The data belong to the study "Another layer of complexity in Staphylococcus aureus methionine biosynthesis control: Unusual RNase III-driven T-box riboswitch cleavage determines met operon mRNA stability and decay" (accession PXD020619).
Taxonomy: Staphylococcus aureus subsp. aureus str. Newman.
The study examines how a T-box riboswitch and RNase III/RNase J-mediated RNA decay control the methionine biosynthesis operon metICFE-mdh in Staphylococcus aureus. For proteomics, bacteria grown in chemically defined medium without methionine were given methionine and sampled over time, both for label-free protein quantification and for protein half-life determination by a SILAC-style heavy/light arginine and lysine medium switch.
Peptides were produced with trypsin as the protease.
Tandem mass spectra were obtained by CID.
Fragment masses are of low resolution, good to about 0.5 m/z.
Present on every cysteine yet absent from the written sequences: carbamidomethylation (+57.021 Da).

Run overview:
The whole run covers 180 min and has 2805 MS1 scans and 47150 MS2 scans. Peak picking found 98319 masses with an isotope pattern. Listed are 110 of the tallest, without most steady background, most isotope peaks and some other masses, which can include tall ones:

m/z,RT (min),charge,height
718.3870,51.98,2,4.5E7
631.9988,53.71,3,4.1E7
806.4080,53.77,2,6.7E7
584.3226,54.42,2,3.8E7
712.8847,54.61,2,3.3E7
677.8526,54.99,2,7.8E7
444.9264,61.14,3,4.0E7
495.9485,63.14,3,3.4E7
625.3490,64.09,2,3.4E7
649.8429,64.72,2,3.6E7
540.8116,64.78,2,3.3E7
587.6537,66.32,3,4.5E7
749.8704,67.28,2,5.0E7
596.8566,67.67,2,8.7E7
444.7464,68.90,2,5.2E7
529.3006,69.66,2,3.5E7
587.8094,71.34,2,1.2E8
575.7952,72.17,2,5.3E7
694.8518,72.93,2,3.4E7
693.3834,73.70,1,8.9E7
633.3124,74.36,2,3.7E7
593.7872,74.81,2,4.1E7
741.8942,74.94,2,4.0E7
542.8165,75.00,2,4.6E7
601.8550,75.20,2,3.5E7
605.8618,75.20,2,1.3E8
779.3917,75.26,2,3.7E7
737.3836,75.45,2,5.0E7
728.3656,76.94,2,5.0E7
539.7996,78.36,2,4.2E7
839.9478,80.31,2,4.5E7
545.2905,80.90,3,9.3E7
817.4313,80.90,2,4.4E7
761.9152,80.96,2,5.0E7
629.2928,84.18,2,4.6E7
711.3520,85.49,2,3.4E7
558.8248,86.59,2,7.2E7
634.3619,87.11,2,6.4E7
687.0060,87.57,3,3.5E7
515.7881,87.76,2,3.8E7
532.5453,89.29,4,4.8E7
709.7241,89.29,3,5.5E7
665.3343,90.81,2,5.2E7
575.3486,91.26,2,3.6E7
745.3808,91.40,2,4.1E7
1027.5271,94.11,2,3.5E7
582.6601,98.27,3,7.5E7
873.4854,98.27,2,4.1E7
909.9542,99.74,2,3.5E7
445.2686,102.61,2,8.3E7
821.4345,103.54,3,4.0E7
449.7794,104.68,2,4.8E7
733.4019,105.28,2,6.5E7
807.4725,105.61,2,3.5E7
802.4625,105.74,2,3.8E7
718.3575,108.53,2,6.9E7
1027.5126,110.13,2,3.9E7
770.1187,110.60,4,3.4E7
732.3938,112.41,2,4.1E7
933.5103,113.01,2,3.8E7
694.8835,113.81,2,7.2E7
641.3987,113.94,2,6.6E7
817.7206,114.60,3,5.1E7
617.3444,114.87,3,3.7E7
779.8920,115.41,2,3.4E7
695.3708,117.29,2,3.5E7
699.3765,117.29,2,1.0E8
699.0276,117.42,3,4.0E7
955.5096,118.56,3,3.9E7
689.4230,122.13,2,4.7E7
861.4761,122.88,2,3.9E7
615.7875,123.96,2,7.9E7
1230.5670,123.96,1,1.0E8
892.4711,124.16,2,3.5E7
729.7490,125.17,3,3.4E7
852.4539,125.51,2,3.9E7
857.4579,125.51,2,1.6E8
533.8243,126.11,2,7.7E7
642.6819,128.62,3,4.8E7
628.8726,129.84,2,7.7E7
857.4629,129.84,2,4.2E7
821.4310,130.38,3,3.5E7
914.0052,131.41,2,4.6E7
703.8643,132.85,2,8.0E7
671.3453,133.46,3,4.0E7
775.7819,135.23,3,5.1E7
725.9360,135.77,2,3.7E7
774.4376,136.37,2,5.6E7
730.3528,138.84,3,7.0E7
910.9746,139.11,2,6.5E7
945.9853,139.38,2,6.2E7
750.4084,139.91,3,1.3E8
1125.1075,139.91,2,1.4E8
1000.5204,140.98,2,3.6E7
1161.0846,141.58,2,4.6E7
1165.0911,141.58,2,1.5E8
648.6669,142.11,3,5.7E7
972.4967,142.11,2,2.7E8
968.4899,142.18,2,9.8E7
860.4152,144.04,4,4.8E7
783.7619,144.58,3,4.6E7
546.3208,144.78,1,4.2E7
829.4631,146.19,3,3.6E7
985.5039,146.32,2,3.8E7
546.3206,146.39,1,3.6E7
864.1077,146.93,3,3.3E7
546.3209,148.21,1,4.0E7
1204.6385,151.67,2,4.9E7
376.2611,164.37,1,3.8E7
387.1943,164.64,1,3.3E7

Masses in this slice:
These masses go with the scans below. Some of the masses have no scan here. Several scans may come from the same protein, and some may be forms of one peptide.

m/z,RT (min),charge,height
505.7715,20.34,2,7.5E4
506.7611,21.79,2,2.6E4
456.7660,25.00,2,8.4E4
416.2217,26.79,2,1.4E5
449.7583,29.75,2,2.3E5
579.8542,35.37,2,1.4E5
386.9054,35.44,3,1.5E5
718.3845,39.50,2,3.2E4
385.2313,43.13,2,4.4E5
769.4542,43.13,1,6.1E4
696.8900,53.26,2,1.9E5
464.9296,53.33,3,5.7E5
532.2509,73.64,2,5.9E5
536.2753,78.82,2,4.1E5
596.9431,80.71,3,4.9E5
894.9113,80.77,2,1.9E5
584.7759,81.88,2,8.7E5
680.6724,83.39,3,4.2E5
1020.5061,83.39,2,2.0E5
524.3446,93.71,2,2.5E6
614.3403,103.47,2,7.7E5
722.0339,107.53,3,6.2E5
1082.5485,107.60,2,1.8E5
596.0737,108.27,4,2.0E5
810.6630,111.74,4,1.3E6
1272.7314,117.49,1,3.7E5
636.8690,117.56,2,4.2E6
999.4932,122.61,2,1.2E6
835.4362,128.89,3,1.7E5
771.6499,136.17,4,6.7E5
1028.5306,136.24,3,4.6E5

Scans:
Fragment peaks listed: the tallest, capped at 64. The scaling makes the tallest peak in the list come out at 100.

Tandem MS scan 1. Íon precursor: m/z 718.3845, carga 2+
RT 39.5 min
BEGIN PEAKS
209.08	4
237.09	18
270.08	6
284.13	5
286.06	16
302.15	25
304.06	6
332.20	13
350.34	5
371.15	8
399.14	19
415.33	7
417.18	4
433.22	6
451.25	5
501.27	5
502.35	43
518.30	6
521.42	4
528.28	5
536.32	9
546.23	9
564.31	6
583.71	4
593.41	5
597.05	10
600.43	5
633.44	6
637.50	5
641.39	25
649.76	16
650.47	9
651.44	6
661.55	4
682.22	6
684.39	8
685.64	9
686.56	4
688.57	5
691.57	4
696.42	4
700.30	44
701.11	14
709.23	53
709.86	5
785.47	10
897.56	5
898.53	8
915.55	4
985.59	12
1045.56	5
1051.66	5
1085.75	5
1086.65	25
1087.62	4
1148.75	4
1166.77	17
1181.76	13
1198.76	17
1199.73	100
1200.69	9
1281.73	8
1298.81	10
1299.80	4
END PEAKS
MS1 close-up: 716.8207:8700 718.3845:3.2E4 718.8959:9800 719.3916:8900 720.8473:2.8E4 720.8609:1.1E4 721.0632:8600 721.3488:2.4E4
Top candidate: HVLTSITYK(+8.01)DDK(+8.01) (fairly high, 90%)
Assignments:
b2+	237.09
y2+	270.08
b3-H2O+	332.20
b3+	350.34
b4+	451.25
y4+	521.42
y10++	600.43
b6-H2O+	633.44
b6+	651.44
y5+	684.39
precursor-H2O++	709.23
y6+	785.47
b8-H2O+	897.56
y7+	898.53
b8+	915.55
y8+	985.59
b9+	1051.66
y9+	1086.65
y9+ isotope	1087.62
b10-H2O+	1148.75
b10+	1166.77
y10-H2O+	1181.76
y10+	1199.73
y10+ isotope	1200.69
y11+	1298.81
y11+ isotope	1299.80

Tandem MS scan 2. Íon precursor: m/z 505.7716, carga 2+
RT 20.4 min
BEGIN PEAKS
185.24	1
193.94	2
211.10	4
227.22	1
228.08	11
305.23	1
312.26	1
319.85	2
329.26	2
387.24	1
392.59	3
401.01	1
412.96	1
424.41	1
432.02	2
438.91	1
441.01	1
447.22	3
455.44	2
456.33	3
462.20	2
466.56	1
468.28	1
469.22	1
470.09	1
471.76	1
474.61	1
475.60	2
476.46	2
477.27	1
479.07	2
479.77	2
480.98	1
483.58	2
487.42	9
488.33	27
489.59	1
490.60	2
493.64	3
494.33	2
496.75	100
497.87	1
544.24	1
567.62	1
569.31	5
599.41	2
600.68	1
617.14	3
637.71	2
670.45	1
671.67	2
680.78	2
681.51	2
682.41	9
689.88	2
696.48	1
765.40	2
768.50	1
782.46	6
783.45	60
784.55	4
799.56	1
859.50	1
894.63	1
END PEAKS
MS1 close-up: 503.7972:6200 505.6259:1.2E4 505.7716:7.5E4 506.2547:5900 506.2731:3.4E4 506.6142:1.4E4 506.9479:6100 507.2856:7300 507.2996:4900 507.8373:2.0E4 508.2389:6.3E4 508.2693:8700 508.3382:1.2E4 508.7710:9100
Top candidate: VQTLNNEGK(+8.01) (high, 99%)
Assignments:
b2-NH3+	211.10
b2+	228.08
y8-H2O++	447.22
y8++	456.33
precursor-H2O++	496.75
y5+	569.31
y6+	682.41
y7-H2O+	765.40
b7-NH3+	782.46
y7+	783.45
y7+ isotope	784.55

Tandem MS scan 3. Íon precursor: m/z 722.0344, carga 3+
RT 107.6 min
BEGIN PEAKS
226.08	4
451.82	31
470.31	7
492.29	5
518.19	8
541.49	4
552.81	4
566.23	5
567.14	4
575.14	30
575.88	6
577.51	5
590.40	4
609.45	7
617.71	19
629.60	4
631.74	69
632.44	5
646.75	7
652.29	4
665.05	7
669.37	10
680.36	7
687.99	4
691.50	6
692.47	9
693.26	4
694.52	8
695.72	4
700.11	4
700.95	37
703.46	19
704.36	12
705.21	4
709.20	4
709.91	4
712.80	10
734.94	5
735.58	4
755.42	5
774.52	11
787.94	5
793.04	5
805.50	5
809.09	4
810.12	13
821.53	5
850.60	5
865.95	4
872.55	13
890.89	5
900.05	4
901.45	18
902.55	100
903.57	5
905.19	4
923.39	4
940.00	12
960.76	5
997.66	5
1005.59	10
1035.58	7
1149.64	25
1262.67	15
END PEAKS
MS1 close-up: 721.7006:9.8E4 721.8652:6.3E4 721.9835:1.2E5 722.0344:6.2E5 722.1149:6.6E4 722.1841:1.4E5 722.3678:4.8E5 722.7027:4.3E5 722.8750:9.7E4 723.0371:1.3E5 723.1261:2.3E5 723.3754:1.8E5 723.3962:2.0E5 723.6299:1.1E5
Top candidate: R(+10.01)GLDEAGYYNIPIMSYGVK(+8.01) (high, 99%)
Assignments:
y8++	451.82
b10++	575.14
b11++	631.74
b12++	680.36
b7-H2O+	691.50
y6+	692.47
y7+	805.50
b8+	872.55
y8+	902.55
y8+ isotope	903.57
y9-H2O+	997.66
b18++	1005.59
b9+	1035.58
b10+	1149.64
b11+	1262.67

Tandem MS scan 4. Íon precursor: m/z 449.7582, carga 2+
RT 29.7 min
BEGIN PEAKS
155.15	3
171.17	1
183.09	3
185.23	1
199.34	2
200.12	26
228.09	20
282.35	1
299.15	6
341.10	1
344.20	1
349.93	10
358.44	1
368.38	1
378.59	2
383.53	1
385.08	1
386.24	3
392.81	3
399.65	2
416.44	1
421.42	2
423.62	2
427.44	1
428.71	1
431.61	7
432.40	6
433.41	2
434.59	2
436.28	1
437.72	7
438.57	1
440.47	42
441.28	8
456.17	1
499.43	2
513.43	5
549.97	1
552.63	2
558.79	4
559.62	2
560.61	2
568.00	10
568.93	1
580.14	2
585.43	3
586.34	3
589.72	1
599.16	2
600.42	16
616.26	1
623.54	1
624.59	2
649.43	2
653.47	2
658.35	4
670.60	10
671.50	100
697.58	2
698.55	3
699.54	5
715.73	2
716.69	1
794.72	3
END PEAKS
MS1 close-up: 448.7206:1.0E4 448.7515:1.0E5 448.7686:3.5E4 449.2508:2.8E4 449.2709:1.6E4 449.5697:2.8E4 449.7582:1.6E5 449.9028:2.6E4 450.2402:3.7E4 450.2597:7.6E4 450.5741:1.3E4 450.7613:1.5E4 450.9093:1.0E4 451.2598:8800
Top candidate: NIASGSITK(+8.01) (high, 99%)
Assignments:
y1+	155.15
a2+	200.12
b2+	228.09
b3+	299.15
b4+	386.24
y8++	392.81
precursor-H2O++	440.47
y5+	513.43
y6+	600.42
y7-H2O+	653.47
y7+	671.50

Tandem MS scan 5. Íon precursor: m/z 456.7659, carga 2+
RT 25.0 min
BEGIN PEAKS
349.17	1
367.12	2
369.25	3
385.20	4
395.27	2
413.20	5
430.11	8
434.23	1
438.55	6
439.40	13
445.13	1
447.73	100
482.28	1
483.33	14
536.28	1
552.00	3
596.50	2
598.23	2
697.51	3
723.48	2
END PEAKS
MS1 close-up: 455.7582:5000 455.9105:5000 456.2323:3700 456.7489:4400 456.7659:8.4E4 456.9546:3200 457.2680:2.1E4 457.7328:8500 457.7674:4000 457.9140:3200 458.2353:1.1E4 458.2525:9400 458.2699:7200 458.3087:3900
Top candidate: QSTINTIK(+8.01) (high, 99%)
Assignments:
y3+	369.25
b4-NH3+	413.20
b4+	430.11
precursor-H2O++	447.73
y4+	483.33
y5+	596.50
y6+	697.51

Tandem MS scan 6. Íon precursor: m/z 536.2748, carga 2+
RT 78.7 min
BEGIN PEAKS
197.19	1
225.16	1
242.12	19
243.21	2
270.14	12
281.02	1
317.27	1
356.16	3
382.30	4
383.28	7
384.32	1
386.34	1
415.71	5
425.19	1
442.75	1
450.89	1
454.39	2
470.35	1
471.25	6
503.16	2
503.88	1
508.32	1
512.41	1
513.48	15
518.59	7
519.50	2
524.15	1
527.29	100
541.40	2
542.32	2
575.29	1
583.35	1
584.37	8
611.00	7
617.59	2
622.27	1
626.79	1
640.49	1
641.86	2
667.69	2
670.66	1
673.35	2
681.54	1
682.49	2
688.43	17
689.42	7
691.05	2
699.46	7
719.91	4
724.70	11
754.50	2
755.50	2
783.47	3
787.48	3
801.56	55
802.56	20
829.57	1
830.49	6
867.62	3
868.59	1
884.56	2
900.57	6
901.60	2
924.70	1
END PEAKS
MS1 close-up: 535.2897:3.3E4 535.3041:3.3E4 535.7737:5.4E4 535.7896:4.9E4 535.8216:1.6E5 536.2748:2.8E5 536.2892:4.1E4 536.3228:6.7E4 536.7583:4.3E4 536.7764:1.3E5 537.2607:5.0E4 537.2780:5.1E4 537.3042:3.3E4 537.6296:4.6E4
Top candidate: QLMDAMNLK(+8.01) (high, 99%)
Assignments:
b2+	242.12
b3-NH3+	356.16
y3+	382.30
y7++	415.71
b4-NH3+	471.25
y4+	513.48
precursor-H2O++	527.29
b5-H2O+	541.40
b5-NH3+	542.32
y5+	584.37
y6+	699.46
b7-NH3+	787.48
y7+	830.49
b8-NH3+	900.57
b8-NH3+ isotope	901.60

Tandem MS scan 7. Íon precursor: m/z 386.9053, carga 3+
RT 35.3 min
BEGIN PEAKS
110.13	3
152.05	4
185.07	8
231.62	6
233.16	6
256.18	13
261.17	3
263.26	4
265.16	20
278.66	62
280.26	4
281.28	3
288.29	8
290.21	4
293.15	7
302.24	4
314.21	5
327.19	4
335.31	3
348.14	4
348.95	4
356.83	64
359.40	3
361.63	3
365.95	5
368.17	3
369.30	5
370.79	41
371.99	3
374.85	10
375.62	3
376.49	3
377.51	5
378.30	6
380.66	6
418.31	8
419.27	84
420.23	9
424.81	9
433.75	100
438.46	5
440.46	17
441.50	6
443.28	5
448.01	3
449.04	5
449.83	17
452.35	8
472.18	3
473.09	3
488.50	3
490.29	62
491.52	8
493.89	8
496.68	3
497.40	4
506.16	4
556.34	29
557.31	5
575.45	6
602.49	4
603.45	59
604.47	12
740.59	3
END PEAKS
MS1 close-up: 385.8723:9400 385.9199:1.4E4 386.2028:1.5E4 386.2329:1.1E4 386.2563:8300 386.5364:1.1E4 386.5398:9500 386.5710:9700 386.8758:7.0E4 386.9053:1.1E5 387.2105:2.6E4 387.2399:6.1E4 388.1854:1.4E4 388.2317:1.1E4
Top candidate: LR(+10.01)PLLHYAR(+10.01) (high, 99%)
Assignments:
Imm-H	110.13
y1+	185.07
y2+	256.18
y4++	278.66
b2+	280.26
y5++	335.31
b6++	370.79
y3+	419.27
y3+ isotope	420.23
y7++	440.46
b7++	452.35
b4+	490.29
y4+	556.34
y4+ isotope	557.31
b5+	603.45
b5+ isotope	604.47
b6+	740.59

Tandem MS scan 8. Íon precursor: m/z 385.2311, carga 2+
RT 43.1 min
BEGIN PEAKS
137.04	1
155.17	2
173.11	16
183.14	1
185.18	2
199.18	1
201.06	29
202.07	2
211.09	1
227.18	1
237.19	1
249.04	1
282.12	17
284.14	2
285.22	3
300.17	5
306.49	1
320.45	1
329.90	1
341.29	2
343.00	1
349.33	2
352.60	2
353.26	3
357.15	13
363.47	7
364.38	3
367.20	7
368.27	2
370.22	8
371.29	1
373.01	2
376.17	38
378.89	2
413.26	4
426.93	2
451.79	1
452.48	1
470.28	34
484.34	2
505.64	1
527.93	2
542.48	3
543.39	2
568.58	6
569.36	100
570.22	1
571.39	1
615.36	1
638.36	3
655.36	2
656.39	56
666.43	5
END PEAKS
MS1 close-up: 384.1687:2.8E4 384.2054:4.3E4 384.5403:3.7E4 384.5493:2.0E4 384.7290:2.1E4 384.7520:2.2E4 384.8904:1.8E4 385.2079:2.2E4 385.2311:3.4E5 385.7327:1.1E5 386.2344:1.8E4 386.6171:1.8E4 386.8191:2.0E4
Top candidate: ISVLSDK(+8.01) (high, 99%)
Assignments:
y1+	155.17
a2+	173.11
b2+	201.06
b3-H2O+	282.12
y5++	285.22
b3+	300.17
y3+	357.15
precursor-H2O++	376.17
b4+	413.26
y4+	470.28
y5+	569.36
y5+ isotope	570.22
y6-H2O+	638.36
y6+	656.39

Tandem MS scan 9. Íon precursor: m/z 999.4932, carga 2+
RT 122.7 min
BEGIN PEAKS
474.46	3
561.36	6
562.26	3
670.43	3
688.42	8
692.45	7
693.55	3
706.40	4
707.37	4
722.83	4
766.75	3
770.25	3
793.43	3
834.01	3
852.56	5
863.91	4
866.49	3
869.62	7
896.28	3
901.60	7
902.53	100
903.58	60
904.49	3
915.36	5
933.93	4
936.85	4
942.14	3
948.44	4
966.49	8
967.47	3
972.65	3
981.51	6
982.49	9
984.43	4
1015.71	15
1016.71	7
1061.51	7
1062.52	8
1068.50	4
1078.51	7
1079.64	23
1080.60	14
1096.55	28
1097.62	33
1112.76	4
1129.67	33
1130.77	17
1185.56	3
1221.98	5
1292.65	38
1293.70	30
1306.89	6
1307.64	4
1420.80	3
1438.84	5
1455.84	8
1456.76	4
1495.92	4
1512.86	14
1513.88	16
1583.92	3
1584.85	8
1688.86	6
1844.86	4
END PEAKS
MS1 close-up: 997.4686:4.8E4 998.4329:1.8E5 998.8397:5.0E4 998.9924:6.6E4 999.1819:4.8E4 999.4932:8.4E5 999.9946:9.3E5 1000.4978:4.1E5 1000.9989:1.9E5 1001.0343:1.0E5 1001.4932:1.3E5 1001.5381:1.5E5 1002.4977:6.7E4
Against scan 3, this peptide measures about 166.11 Da lighter. Shared peaks include scan 3's y6+ and y8+. Shifted by that mass: that scan's b8+ to 706.40 (b7+ here), b11+ to 1096.55 (b10+ here).
Top candidate: GLDEAGYYNIPIMSYGVK(+8.01) (high, 99%)
Assignments:
y4+	474.46
y5+	561.36
b7-H2O+	688.42
y6+	692.45
y6+ isotope	693.55
b7+	706.40
y8+	902.53
y8+ isotope	903.58
b9-NH3+	966.49
b9-NH3+ isotope	967.47
y9+	1015.71
y9+ isotope	1016.71
b10-H2O+	1078.51
b10-NH3+	1079.64
b10-NH3+ isotope	1080.60
b10+	1096.55
y10-NH3+	1112.76
y10+	1129.67
y10+ isotope	1130.77
y11+	1292.65
y11+ isotope	1293.70
b13-NH3+	1420.80
y12-NH3+	1438.84
y12+	1455.84
y12+ isotope	1456.76
y13+	1512.86
y14+	1583.92

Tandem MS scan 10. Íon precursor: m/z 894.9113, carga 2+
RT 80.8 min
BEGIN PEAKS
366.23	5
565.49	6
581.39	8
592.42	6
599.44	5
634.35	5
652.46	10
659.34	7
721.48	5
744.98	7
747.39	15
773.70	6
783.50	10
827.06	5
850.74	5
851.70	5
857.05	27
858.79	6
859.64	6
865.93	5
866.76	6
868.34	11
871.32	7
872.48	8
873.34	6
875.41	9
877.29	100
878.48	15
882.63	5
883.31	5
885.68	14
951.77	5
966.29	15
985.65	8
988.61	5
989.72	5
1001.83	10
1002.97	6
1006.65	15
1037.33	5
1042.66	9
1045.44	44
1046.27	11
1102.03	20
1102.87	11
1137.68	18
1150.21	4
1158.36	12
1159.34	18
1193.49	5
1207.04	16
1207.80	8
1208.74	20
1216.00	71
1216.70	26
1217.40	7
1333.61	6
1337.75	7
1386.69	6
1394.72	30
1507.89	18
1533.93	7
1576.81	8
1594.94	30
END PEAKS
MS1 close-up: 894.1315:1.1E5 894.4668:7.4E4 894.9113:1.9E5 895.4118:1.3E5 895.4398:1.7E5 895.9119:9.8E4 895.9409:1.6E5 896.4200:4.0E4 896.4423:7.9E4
Top candidate: GHSLGEAMQMSQEFTK(+8.01) (high, 99%)
Assignments:
b6+	581.39
b7-H2O+	634.35
b7+	652.46
y6+	747.39
b8+	783.50
y15++	866.76
y8-H2O+	988.61
y8-NH3+	989.72
y8+	1006.65
b10+	1042.66
y9+	1137.68
y10+	1208.74
y11+	1337.75
b13+	1386.69
y12+	1394.72
y13+	1507.89
b14+	1533.93
y14-H2O+	1576.81
y14+	1594.94

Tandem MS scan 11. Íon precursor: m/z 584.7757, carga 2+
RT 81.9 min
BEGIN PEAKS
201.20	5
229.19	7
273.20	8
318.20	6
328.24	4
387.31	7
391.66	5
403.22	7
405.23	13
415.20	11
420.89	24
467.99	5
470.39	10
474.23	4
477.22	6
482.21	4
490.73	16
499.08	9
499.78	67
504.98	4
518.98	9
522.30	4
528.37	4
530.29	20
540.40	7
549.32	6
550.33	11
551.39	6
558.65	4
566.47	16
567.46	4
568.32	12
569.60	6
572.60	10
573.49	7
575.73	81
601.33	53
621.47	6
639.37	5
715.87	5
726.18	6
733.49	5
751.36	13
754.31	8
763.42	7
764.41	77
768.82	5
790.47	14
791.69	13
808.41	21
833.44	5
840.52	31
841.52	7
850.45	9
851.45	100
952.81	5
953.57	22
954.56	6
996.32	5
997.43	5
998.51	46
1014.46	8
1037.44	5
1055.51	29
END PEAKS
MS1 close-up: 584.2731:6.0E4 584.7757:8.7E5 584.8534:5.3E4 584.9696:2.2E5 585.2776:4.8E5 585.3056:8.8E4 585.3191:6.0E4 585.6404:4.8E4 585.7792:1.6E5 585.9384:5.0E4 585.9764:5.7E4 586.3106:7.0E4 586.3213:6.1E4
Top candidate: LGFSYADMEK(+8.01) (high, 99%)
Assignments:
b3+	318.20
b4-H2O+	387.31
b4+	405.23
y3+	415.20
y8-H2O++	490.73
y8++	499.78
y9++	528.37
y4+	530.29
b5-H2O+	550.33
b5+	568.32
precursor-H2O++	575.73
y5+	601.33
b6-H2O+	621.47
b6+	639.37
b7+	754.31
y6+	764.41
y7-H2O+	833.44
y7+	851.45
y8+	998.51
b9+	1014.46
y9-H2O+	1037.44
y9+	1055.51

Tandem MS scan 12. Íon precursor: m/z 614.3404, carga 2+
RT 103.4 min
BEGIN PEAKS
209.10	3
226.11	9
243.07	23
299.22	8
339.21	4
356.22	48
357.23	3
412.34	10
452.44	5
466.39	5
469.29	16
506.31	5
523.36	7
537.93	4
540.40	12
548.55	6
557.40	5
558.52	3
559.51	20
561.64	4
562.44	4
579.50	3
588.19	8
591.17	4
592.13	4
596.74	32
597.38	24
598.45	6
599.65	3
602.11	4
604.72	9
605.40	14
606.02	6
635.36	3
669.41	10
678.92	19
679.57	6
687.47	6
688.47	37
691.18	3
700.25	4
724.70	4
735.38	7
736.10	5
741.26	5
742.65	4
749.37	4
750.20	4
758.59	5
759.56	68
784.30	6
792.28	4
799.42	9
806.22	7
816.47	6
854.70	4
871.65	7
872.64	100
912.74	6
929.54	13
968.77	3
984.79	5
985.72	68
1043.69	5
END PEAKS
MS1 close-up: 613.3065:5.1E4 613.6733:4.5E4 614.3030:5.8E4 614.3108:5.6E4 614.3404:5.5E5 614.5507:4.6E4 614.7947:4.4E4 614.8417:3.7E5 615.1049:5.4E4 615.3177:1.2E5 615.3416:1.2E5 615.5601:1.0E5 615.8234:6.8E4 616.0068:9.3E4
Top candidate: NQILAEFLNR(+10.01) (high, 99%)
Assignments:
b2-NH3+	226.11
b2+	243.07
y2+	299.22
b3-NH3+	339.21
b3+	356.22
b3+ isotope	357.23
y3+	412.34
b4-NH3+	452.44
b4+	469.29
b5-NH3+	523.36
b5+	540.40
y4+	559.51
precursor-H2O++	605.40
b6+	669.41
y5+	688.47
y6+	759.56
b7-NH3+	799.42
b7+	816.47
y7-H2O+	854.70
y7+	872.64
b8+	929.54
y8+	985.72
b9+	1043.69

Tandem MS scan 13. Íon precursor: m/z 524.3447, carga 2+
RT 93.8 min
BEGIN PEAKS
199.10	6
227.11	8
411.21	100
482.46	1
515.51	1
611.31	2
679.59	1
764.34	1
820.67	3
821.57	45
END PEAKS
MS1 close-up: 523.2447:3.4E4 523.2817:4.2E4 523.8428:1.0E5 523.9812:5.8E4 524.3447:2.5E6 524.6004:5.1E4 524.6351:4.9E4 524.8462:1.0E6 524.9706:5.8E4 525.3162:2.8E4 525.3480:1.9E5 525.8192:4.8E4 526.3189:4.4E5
Top candidate: IIPLEVVVR(+10.01) (high, 99%)
Assignments:
a2+	199.10
b2+	227.11
y7++	411.21
y5+	611.31
b7+	764.34
y7+	821.57

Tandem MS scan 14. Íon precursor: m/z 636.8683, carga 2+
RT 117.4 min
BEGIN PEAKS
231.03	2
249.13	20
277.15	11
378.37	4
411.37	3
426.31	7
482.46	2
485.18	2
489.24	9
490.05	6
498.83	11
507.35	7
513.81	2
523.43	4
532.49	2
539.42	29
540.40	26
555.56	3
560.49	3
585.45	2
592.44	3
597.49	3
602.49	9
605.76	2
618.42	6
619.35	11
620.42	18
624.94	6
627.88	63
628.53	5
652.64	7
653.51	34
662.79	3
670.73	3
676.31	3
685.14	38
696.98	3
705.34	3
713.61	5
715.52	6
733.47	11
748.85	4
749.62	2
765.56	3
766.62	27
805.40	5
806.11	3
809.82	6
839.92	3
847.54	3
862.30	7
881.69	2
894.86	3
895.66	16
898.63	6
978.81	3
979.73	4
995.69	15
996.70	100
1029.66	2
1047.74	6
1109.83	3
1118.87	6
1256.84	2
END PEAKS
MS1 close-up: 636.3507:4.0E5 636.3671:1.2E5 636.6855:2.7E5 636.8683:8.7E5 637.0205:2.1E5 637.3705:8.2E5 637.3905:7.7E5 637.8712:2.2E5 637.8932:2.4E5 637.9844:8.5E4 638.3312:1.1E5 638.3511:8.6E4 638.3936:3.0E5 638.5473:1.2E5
Top candidate: YITELLNSLAK(+8.01) (high, 99%)
Assignments:
a2+	249.13
b2+	277.15
b3+	378.37
y4+	426.31
b4-H2O+	489.24
y9++	498.83
b4+	507.35
y5-NH3+	523.43
y5+	540.40
y10++	555.56
a5+	592.44
b5-H2O+	602.49
b5+	620.42
precursor-H2O++	627.88
y6+	653.51
b6-H2O+	715.52
b6+	733.47
y7+	766.62
b7+	847.54
y8+	895.66
y9-NH3+	979.73
y9+	996.70
b9-H2O+	1029.66
b9+	1047.74
y10+	1109.83

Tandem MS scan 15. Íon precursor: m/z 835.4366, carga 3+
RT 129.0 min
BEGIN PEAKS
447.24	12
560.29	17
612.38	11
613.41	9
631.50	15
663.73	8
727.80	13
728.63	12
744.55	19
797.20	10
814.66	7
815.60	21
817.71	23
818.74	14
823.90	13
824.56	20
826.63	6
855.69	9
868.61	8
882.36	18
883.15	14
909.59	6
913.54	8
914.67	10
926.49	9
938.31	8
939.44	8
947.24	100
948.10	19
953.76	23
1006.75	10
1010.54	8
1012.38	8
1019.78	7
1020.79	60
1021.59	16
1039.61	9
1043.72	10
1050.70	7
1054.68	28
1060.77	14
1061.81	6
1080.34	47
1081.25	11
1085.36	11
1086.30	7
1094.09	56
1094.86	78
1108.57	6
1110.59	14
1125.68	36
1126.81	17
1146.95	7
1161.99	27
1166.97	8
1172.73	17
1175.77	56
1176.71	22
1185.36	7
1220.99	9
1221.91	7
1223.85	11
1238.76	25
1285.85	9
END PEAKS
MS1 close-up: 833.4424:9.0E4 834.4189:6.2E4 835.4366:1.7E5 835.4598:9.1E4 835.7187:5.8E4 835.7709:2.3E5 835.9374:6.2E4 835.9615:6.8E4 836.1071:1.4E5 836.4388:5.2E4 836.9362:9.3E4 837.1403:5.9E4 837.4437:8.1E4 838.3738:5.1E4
Top candidate: R(+10.01)LGFENGEVFR(+10.01)EPLVEFFYK(+8.01) (high, 99%)
Assignments:
y3-H2O+	447.24
y4+	612.38
b11++	663.73
b12++	727.80
b15++	882.36
b8+	913.54
b16++	947.24
y7+	953.76
b9+	1012.38
b17++	1020.79
y8+	1050.70
b18++	1094.09
b19++	1175.77

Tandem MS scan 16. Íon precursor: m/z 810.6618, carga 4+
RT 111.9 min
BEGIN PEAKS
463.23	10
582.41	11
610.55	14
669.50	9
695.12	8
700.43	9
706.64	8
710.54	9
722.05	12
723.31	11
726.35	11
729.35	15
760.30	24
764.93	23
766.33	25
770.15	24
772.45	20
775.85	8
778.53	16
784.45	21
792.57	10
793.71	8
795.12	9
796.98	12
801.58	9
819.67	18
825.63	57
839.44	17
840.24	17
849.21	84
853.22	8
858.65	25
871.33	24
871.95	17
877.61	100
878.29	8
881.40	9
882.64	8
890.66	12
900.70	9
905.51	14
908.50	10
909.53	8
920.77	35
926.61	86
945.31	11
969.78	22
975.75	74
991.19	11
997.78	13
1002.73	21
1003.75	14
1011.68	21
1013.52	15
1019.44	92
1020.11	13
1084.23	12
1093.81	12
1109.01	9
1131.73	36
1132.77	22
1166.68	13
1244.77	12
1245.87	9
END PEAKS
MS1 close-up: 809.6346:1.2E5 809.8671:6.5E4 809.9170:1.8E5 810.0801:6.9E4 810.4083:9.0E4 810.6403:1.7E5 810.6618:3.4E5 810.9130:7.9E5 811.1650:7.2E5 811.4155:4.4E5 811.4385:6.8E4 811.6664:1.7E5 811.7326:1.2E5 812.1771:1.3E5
Top candidate: AIMFFGVPNSK(+8.01)DDIGTGAYIHDGVIQQATR(+10.01) (high, 99%)
Assignments:
b4+	463.23
y6+	726.35
b7+	766.33
b14++	772.45
y7+ or y23+++	825.63
y16++	849.21
y25+++	877.61
y17++	905.51
y26+++	926.61
y27+++	975.75
y28+++ or b29+++	1019.44
y21++	1131.73

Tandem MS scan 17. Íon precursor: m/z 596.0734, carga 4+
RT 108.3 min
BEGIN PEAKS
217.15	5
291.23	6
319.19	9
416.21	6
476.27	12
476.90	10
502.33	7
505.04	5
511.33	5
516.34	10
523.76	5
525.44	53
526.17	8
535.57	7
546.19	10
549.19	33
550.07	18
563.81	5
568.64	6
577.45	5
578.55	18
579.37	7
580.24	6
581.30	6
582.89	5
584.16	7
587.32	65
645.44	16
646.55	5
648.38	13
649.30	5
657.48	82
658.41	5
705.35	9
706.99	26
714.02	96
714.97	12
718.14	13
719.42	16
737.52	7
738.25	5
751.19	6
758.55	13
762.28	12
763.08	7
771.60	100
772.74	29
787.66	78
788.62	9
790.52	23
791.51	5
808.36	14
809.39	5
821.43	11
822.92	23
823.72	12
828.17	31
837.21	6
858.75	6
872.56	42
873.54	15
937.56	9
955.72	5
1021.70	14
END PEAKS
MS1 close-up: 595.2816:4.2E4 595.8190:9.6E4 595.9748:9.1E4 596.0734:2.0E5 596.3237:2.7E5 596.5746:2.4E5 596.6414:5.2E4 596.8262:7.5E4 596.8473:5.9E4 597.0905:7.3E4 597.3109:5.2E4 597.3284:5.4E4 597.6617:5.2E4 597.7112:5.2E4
Top candidate: ETLK(+8.01)DAAAFIDEHHSDVLLIK(+8.01) (high, 99%)
Assignments:
y4-H2O+ or y12+++	476.27
y13+++	525.44
y14+++	549.19
b5-H2O+	577.45
y11++	657.48
y12++	714.02
b7-H2O+	719.42
b7+	737.52
y13++	787.66
b8-H2O+	790.52
b8-H2O+ isotope	791.51
b8+	808.36
b8+ isotope	809.39
y14++	822.92
y15++	858.75
b9-H2O+	937.56

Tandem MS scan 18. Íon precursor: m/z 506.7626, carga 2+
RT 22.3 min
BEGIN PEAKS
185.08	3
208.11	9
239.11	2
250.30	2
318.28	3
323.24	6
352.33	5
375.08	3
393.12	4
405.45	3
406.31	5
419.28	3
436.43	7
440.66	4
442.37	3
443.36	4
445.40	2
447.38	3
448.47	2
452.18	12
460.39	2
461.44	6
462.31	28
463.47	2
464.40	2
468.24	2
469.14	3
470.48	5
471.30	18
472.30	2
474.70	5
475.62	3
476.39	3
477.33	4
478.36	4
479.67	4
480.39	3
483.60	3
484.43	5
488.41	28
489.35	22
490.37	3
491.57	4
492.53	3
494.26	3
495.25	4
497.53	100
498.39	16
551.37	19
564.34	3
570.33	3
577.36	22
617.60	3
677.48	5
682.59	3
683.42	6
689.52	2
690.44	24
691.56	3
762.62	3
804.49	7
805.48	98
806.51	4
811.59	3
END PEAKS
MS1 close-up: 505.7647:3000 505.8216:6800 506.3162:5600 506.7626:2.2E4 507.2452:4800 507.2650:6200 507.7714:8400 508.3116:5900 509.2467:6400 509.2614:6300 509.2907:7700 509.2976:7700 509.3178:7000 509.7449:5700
Top candidate: AK(+8.01)DIDNYR(+10.01) (high, 99%)
Assignments:
b2+	208.11
b3+	323.24
b4-NH3+	419.28
b4+	436.43
y3+	462.31
y3+ isotope	463.47
y7++	471.30
precursor-H2O++	497.53
b5+	551.37
y4+	577.36
y5+	690.44
y5+ isotope	691.56
y6+	805.48
y6+ isotope	806.51

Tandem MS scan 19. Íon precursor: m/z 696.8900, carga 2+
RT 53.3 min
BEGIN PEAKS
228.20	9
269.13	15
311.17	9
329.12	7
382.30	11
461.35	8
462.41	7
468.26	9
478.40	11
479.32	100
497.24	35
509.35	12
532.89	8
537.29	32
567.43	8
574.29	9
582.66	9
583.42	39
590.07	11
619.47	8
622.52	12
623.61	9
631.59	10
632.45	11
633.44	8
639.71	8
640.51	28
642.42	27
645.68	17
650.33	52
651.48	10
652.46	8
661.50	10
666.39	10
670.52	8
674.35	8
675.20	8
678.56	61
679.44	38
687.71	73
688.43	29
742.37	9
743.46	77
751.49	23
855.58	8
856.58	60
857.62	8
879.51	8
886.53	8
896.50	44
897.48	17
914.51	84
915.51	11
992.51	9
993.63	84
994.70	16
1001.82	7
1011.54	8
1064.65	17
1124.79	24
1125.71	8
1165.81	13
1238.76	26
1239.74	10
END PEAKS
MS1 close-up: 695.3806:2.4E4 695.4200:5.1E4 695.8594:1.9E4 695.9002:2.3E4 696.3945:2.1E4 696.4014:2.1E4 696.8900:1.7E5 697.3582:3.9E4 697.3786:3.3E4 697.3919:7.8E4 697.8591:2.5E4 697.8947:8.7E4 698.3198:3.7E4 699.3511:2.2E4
Top candidate: LNTAHITYPLNK(+8.01) (high, 99%)
Assignments:
b2+	228.20
y2+	269.13
b3-H2O+	311.17
b3+	329.12
y3+ or b4-H2O+	382.30
y4-H2O+	461.35
y4+	479.32
y8++	497.24
a5+	509.35
y9++	532.89
b5+	537.29
y10++	583.42
b6-H2O+	632.45
y11++	640.51
y5+	642.42
b6+	650.33
b6+ isotope	651.48
precursor-H2O++	687.71
y6+	743.46
b7+	751.49
y7+	856.58
y7+ isotope	857.62
a8+	886.53
b8-H2O+	896.50
b8+	914.51
b8+ isotope	915.51
y8+	993.63
y8+ isotope	994.70
b9+	1011.54
y9+	1064.65
b10+	1124.79
b10+ isotope	1125.71
y10+	1165.81
b11+	1238.76
b11+ isotope	1239.74

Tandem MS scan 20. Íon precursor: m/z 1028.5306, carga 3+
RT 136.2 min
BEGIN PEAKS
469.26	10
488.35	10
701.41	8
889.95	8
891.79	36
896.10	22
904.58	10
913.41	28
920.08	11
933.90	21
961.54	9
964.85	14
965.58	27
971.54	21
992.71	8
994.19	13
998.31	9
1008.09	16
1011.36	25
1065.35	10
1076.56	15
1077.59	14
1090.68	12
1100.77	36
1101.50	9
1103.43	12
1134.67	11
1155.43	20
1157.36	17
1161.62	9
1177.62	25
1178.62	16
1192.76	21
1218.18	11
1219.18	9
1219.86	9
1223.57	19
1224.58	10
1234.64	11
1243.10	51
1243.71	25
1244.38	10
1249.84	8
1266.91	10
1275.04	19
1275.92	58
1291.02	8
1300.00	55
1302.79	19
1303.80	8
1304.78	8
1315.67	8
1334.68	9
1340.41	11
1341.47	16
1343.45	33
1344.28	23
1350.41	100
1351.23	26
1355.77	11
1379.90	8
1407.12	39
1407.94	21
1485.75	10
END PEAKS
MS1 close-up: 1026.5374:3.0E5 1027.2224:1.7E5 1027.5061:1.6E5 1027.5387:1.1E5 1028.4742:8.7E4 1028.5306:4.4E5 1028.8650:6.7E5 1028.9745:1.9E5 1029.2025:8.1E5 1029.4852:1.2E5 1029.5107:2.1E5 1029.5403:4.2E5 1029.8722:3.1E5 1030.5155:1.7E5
Top candidate: TALLK(+8.01)DNDIYFPEELK(+8.01)SAEDQLFTMK(+8.01) (fairly high, 90%)
Assignments:
y22-H2O+++	889.95
y15++	891.79
y22+++	896.10
y23+++ or b24+++	933.90
b9+	992.71
y9+	1090.68
y18++	1103.43
b20++ or b10+	1155.43
y10+	1177.62
y10+ isotope	1178.62
b22++	1275.92
b11+	1302.79
b11+ isotope	1303.80
b23-H2O++	1340.41
y22++	1343.45

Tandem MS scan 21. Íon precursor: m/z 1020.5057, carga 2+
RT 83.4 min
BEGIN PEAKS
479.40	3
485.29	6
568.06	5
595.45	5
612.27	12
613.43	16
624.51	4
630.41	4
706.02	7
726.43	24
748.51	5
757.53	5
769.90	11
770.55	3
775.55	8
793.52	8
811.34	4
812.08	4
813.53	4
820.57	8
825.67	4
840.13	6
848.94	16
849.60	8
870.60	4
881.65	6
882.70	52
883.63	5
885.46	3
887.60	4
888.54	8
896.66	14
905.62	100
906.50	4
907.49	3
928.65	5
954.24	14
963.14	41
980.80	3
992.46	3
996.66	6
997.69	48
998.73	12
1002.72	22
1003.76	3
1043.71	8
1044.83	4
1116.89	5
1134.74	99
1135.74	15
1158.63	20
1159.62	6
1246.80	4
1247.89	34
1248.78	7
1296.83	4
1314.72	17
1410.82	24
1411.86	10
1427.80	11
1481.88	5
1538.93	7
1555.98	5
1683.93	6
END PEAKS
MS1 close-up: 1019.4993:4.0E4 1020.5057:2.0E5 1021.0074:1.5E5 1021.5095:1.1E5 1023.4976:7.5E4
Against scan 16, this peptide measures about 1199.62 Da lighter. Shared peaks include scan 16's y6+, y16++ and y17++.
Top candidate: DDIGTGAYIHDGVIQQATR(+10.01) (high, 99%)
Assignments:
y10++	568.06
y5-H2O+	595.45
b7-H2O+	612.27
y5+	613.43
y11++	624.51
b7+	630.41
y12++	706.02
y6+	726.43
b8-H2O+	775.55
b8+	793.52
y15++	820.57
y7+	825.67
y16++	848.94
y8+	882.70
y8+ isotope	883.63
b9-H2O+	888.54
y17-H2O++	896.66
y17++	905.62
b9+	906.50
y18-H2O++	954.24
y18++	963.14
y9+	997.69
y9+ isotope	998.73
b10+	1043.71
b10+ isotope	1044.83
y10+	1134.74
y10+ isotope	1135.74
b11+	1158.63
b11+ isotope	1159.62
y11+	1247.89
y11+ isotope	1248.78
b13-H2O+	1296.83
b13+	1314.72
y12+	1410.82
y12+ isotope	1411.86
b14+	1427.80
y13+	1481.88
y14+	1538.93
b15+	1555.98
b16+	1683.93

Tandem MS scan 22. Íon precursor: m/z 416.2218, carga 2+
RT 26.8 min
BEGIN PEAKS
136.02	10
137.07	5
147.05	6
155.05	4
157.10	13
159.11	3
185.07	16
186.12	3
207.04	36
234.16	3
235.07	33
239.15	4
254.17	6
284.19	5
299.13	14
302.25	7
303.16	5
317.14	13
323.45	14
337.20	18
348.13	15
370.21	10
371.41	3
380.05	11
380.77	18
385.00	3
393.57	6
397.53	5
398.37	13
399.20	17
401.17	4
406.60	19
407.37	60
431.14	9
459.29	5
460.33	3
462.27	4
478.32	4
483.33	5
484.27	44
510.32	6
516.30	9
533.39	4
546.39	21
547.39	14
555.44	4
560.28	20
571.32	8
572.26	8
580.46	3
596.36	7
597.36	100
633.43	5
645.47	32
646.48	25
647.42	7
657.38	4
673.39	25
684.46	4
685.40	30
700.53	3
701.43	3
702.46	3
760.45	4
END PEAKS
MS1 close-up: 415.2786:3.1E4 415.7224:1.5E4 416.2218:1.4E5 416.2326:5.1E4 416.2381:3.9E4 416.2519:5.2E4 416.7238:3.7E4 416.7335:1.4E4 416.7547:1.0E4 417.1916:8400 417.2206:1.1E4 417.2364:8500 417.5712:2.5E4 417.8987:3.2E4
Top candidate: AYLNANR(+10.01) (high, 99%)
Assignments:
Imm-Y	136.02
y1+	185.07
a2+	207.04
b2+	235.07
y2+	299.13
b3+	348.13
y3+	370.21
y6++	380.77
precursor-H2O++	407.37
b4+	462.27
y4+	484.27
b5-NH3+	516.30
b5+	533.39
y5+	597.36
y6+	760.45

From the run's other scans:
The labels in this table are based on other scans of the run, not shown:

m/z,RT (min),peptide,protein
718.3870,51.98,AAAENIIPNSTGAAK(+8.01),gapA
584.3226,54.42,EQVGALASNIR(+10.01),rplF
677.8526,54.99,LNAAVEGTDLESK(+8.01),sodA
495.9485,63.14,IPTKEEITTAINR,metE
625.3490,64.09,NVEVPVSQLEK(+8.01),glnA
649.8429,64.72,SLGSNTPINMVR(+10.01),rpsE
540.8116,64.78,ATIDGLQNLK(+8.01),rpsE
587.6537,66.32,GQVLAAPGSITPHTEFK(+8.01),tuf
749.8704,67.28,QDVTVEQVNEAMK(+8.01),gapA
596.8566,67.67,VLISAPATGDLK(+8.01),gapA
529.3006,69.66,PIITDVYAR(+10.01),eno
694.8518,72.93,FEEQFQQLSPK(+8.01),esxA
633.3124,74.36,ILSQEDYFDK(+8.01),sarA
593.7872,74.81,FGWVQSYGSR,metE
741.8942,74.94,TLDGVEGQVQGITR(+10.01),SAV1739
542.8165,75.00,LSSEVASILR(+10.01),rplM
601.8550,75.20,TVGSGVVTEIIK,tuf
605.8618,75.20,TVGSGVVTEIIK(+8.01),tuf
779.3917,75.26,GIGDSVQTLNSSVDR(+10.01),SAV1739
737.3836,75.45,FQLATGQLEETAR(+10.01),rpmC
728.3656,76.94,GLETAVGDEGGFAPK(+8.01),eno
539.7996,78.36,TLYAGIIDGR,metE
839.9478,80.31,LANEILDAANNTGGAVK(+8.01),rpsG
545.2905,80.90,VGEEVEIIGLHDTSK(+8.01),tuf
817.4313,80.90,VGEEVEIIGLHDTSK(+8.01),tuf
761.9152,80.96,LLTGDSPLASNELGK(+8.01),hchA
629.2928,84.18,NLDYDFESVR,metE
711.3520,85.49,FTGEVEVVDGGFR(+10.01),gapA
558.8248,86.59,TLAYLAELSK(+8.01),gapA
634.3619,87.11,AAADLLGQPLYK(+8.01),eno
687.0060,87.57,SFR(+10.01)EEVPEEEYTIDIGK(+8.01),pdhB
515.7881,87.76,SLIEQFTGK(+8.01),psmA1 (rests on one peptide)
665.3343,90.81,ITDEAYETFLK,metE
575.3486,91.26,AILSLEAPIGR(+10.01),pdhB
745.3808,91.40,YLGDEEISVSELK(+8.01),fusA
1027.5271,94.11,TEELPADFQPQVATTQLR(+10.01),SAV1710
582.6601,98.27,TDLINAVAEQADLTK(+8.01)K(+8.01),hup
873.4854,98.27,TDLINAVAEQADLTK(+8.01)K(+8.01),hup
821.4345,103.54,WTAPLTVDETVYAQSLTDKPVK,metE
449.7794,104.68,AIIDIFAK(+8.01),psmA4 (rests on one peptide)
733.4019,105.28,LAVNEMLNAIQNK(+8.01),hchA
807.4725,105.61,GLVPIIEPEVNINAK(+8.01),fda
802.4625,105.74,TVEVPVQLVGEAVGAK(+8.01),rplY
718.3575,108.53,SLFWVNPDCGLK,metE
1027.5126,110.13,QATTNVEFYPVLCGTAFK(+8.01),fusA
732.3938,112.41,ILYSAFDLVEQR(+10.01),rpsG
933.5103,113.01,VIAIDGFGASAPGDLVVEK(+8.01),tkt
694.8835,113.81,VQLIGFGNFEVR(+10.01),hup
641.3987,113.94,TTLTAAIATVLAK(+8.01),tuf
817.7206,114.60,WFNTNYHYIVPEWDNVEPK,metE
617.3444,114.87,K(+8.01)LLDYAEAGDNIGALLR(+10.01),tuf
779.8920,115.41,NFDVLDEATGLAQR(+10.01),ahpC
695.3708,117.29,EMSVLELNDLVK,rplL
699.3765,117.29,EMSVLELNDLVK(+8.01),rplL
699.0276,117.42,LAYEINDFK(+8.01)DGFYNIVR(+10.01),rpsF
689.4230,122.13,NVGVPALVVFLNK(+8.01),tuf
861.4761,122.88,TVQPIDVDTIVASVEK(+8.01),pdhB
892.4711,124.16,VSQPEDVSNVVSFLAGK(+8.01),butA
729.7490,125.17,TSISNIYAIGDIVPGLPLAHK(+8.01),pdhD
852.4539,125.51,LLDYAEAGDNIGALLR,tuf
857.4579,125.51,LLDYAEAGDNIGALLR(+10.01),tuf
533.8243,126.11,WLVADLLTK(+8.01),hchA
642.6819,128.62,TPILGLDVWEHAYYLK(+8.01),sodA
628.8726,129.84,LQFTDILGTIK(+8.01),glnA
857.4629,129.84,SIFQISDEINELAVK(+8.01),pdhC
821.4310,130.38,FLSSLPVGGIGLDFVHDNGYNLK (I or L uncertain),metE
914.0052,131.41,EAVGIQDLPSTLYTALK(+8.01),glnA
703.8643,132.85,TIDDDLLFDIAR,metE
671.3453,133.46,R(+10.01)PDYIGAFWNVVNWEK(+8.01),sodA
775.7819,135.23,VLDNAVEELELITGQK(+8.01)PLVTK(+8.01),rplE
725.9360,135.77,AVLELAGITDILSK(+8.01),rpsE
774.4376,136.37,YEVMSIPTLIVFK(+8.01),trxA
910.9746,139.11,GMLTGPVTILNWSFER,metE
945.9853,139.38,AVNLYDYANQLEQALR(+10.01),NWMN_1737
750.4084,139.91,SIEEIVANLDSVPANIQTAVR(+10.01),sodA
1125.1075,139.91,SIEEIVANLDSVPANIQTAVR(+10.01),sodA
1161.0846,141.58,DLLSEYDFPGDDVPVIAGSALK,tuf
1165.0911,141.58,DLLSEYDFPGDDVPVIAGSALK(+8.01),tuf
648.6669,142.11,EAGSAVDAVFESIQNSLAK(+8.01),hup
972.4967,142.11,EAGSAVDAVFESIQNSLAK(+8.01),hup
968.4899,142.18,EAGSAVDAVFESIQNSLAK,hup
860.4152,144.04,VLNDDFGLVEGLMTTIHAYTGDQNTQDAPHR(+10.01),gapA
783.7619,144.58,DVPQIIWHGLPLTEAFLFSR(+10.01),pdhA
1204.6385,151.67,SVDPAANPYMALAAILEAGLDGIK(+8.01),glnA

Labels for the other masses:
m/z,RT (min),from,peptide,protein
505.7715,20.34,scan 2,VQTLNNEGK(+8.01),4-hydroxybenzoyl-CoA thioesterase (A0A0H3KG99)
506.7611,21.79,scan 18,AK(+8.01)DIDNYR(+10.01),Glycosyl transferase group 2 family protein (A0A0H3KA99)
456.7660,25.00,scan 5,QSTINTIK(+8.01),Uncharacterized protein (A0A0H3KIQ0)
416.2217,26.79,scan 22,AYLNANR(+10.01),Glycosyl transferase group 2 family protein (A0A0H3KA99)
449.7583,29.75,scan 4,NIASGSITK(+8.01),purC
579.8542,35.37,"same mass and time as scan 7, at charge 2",LR(+10.01)PLLHYAR(+10.01),Glycosyl transferase group 2 family protein (A0A0H3KA99)
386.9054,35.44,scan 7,LR(+10.01)PLLHYAR(+10.01),Glycosyl transferase group 2 family protein (A0A0H3KA99)
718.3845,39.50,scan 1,HVLTSITYK(+8.01)DDK(+8.01),Uncharacterized protein (A0A0H3KIQ0)
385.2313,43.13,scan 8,ISVLSDK(+8.01),Glycosyl transferase group 2 family protein (A0A0H3KA99)
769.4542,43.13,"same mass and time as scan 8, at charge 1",ISVLSDK(+8.01),Glycosyl transferase group 2 family protein (A0A0H3KA99)
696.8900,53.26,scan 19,LNTAHITYPLNK(+8.01),Glycosyl transferase group 2 family protein (A0A0H3KA99)
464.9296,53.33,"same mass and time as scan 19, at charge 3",LNTAHITYPLNK(+8.01),Glycosyl transferase group 2 family protein (A0A0H3KA99)
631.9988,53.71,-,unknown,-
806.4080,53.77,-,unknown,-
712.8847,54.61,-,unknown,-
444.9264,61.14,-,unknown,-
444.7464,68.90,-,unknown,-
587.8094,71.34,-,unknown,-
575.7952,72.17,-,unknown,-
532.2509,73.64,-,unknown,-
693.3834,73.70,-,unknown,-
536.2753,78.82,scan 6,QLMDAMNLK(+8.01),purC
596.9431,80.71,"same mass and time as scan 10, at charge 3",GHSLGEAMQMSQEFTK(+8.01),nifU
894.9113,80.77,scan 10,GHSLGEAMQMSQEFTK(+8.01),nifU
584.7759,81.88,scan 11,LGFSYADMEK(+8.01),4-hydroxybenzoyl-CoA thioesterase (A0A0H3KG99)
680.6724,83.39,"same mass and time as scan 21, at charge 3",DDIGTGAYIHDGVIQQATR(+10.01),hemB
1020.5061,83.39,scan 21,DDIGTGAYIHDGVIQQATR(+10.01),hemB
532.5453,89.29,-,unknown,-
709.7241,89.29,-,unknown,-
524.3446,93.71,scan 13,IIPLEVVVR(+10.01),purC
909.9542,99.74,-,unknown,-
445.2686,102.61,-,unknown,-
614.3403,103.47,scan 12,NQILAEFLNR(+10.01),Glycosyl transferase group 2 family protein (A0A0H3KA99)
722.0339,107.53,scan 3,R(+10.01)GLDEAGYYNIPIMSYGVK(+8.01),hemB
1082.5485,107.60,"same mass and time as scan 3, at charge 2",R(+10.01)GLDEAGYYNIPIMSYGVK(+8.01),hemB
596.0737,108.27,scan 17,ETLK(+8.01)DAAAFIDEHHSDVLLIK(+8.01),Glycosyl transferase group 2 family protein (A0A0H3KA99)
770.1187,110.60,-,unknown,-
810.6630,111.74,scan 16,AIMFFGVPNSK(+8.01)DDIGTGAYIHDGVIQQATR(+10.01),hemB
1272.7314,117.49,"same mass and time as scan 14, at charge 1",YITELLNSLAK(+8.01),Glycosyl transferase group 2 family protein (A0A0H3KA99)
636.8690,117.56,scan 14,YITELLNSLAK(+8.01),Glycosyl transferase group 2 family protein (A0A0H3KA99)
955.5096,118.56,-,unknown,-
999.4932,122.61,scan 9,GLDEAGYYNIPIMSYGVK(+8.01),hemB
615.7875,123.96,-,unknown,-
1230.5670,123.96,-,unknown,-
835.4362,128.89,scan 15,R(+10.01)LGFENGEVFR(+10.01)EPLVEFFYK(+8.01),purC
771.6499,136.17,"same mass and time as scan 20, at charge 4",TALLK(+8.01)DNDIYFPEELK(+8.01)SAEDQLFTMK(+8.01),Glycosyl transferase group 2 family protein (A0A0H3KA99)
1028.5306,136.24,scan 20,TALLK(+8.01)DNDIYFPEELK(+8.01)SAEDQLFTMK(+8.01),Glycosyl transferase group 2 family protein (A0A0H3KA99)
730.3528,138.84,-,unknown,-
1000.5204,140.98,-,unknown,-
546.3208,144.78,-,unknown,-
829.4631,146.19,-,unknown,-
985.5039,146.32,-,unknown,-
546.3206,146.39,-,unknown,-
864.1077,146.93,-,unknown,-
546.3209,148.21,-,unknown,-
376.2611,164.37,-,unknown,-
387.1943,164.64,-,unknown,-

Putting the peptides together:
- Scans 1 and 5: 2 peptides of Uncharacterized protein (NWMN_2356, A0A0H3KIQ0). These scans cover residues 37-48 and 52-59 of its 151 residues.
- Scans 2 and 11: 2 peptides of 4-hydroxybenzoyl-CoA thioesterase (NWMN_1264, A0A0H3KG99). These scans cover residues 41-50 and 136-144 of its 155 residues.
- Scans 3, 9, 16 and 21: 4 peptides of Delta-aminolevulinic acid dehydratase (hemB, P0C1R9). These scans cover residues 73-102 and 177-195 of its 323 residues.
- Scans 4, 6, 13 and 15: 4 peptides of Phosphoribosylaminoimidazole-succinocarboxamide synthase (purC, A6QFS5). These scans cover residues 83-120 and 161-169 of its 234 residues.
- Scans 7, 8, 12, 14, 17, 18, 19, 20 and 22: 9 peptides of Glycosyl transferase group 2 family protein (NWMN_0192, A0A0H3KA99). These scans cover residues 15-25, 99-119, 159-198, 243-252, 297-313 and 562-573 of its 573 residues.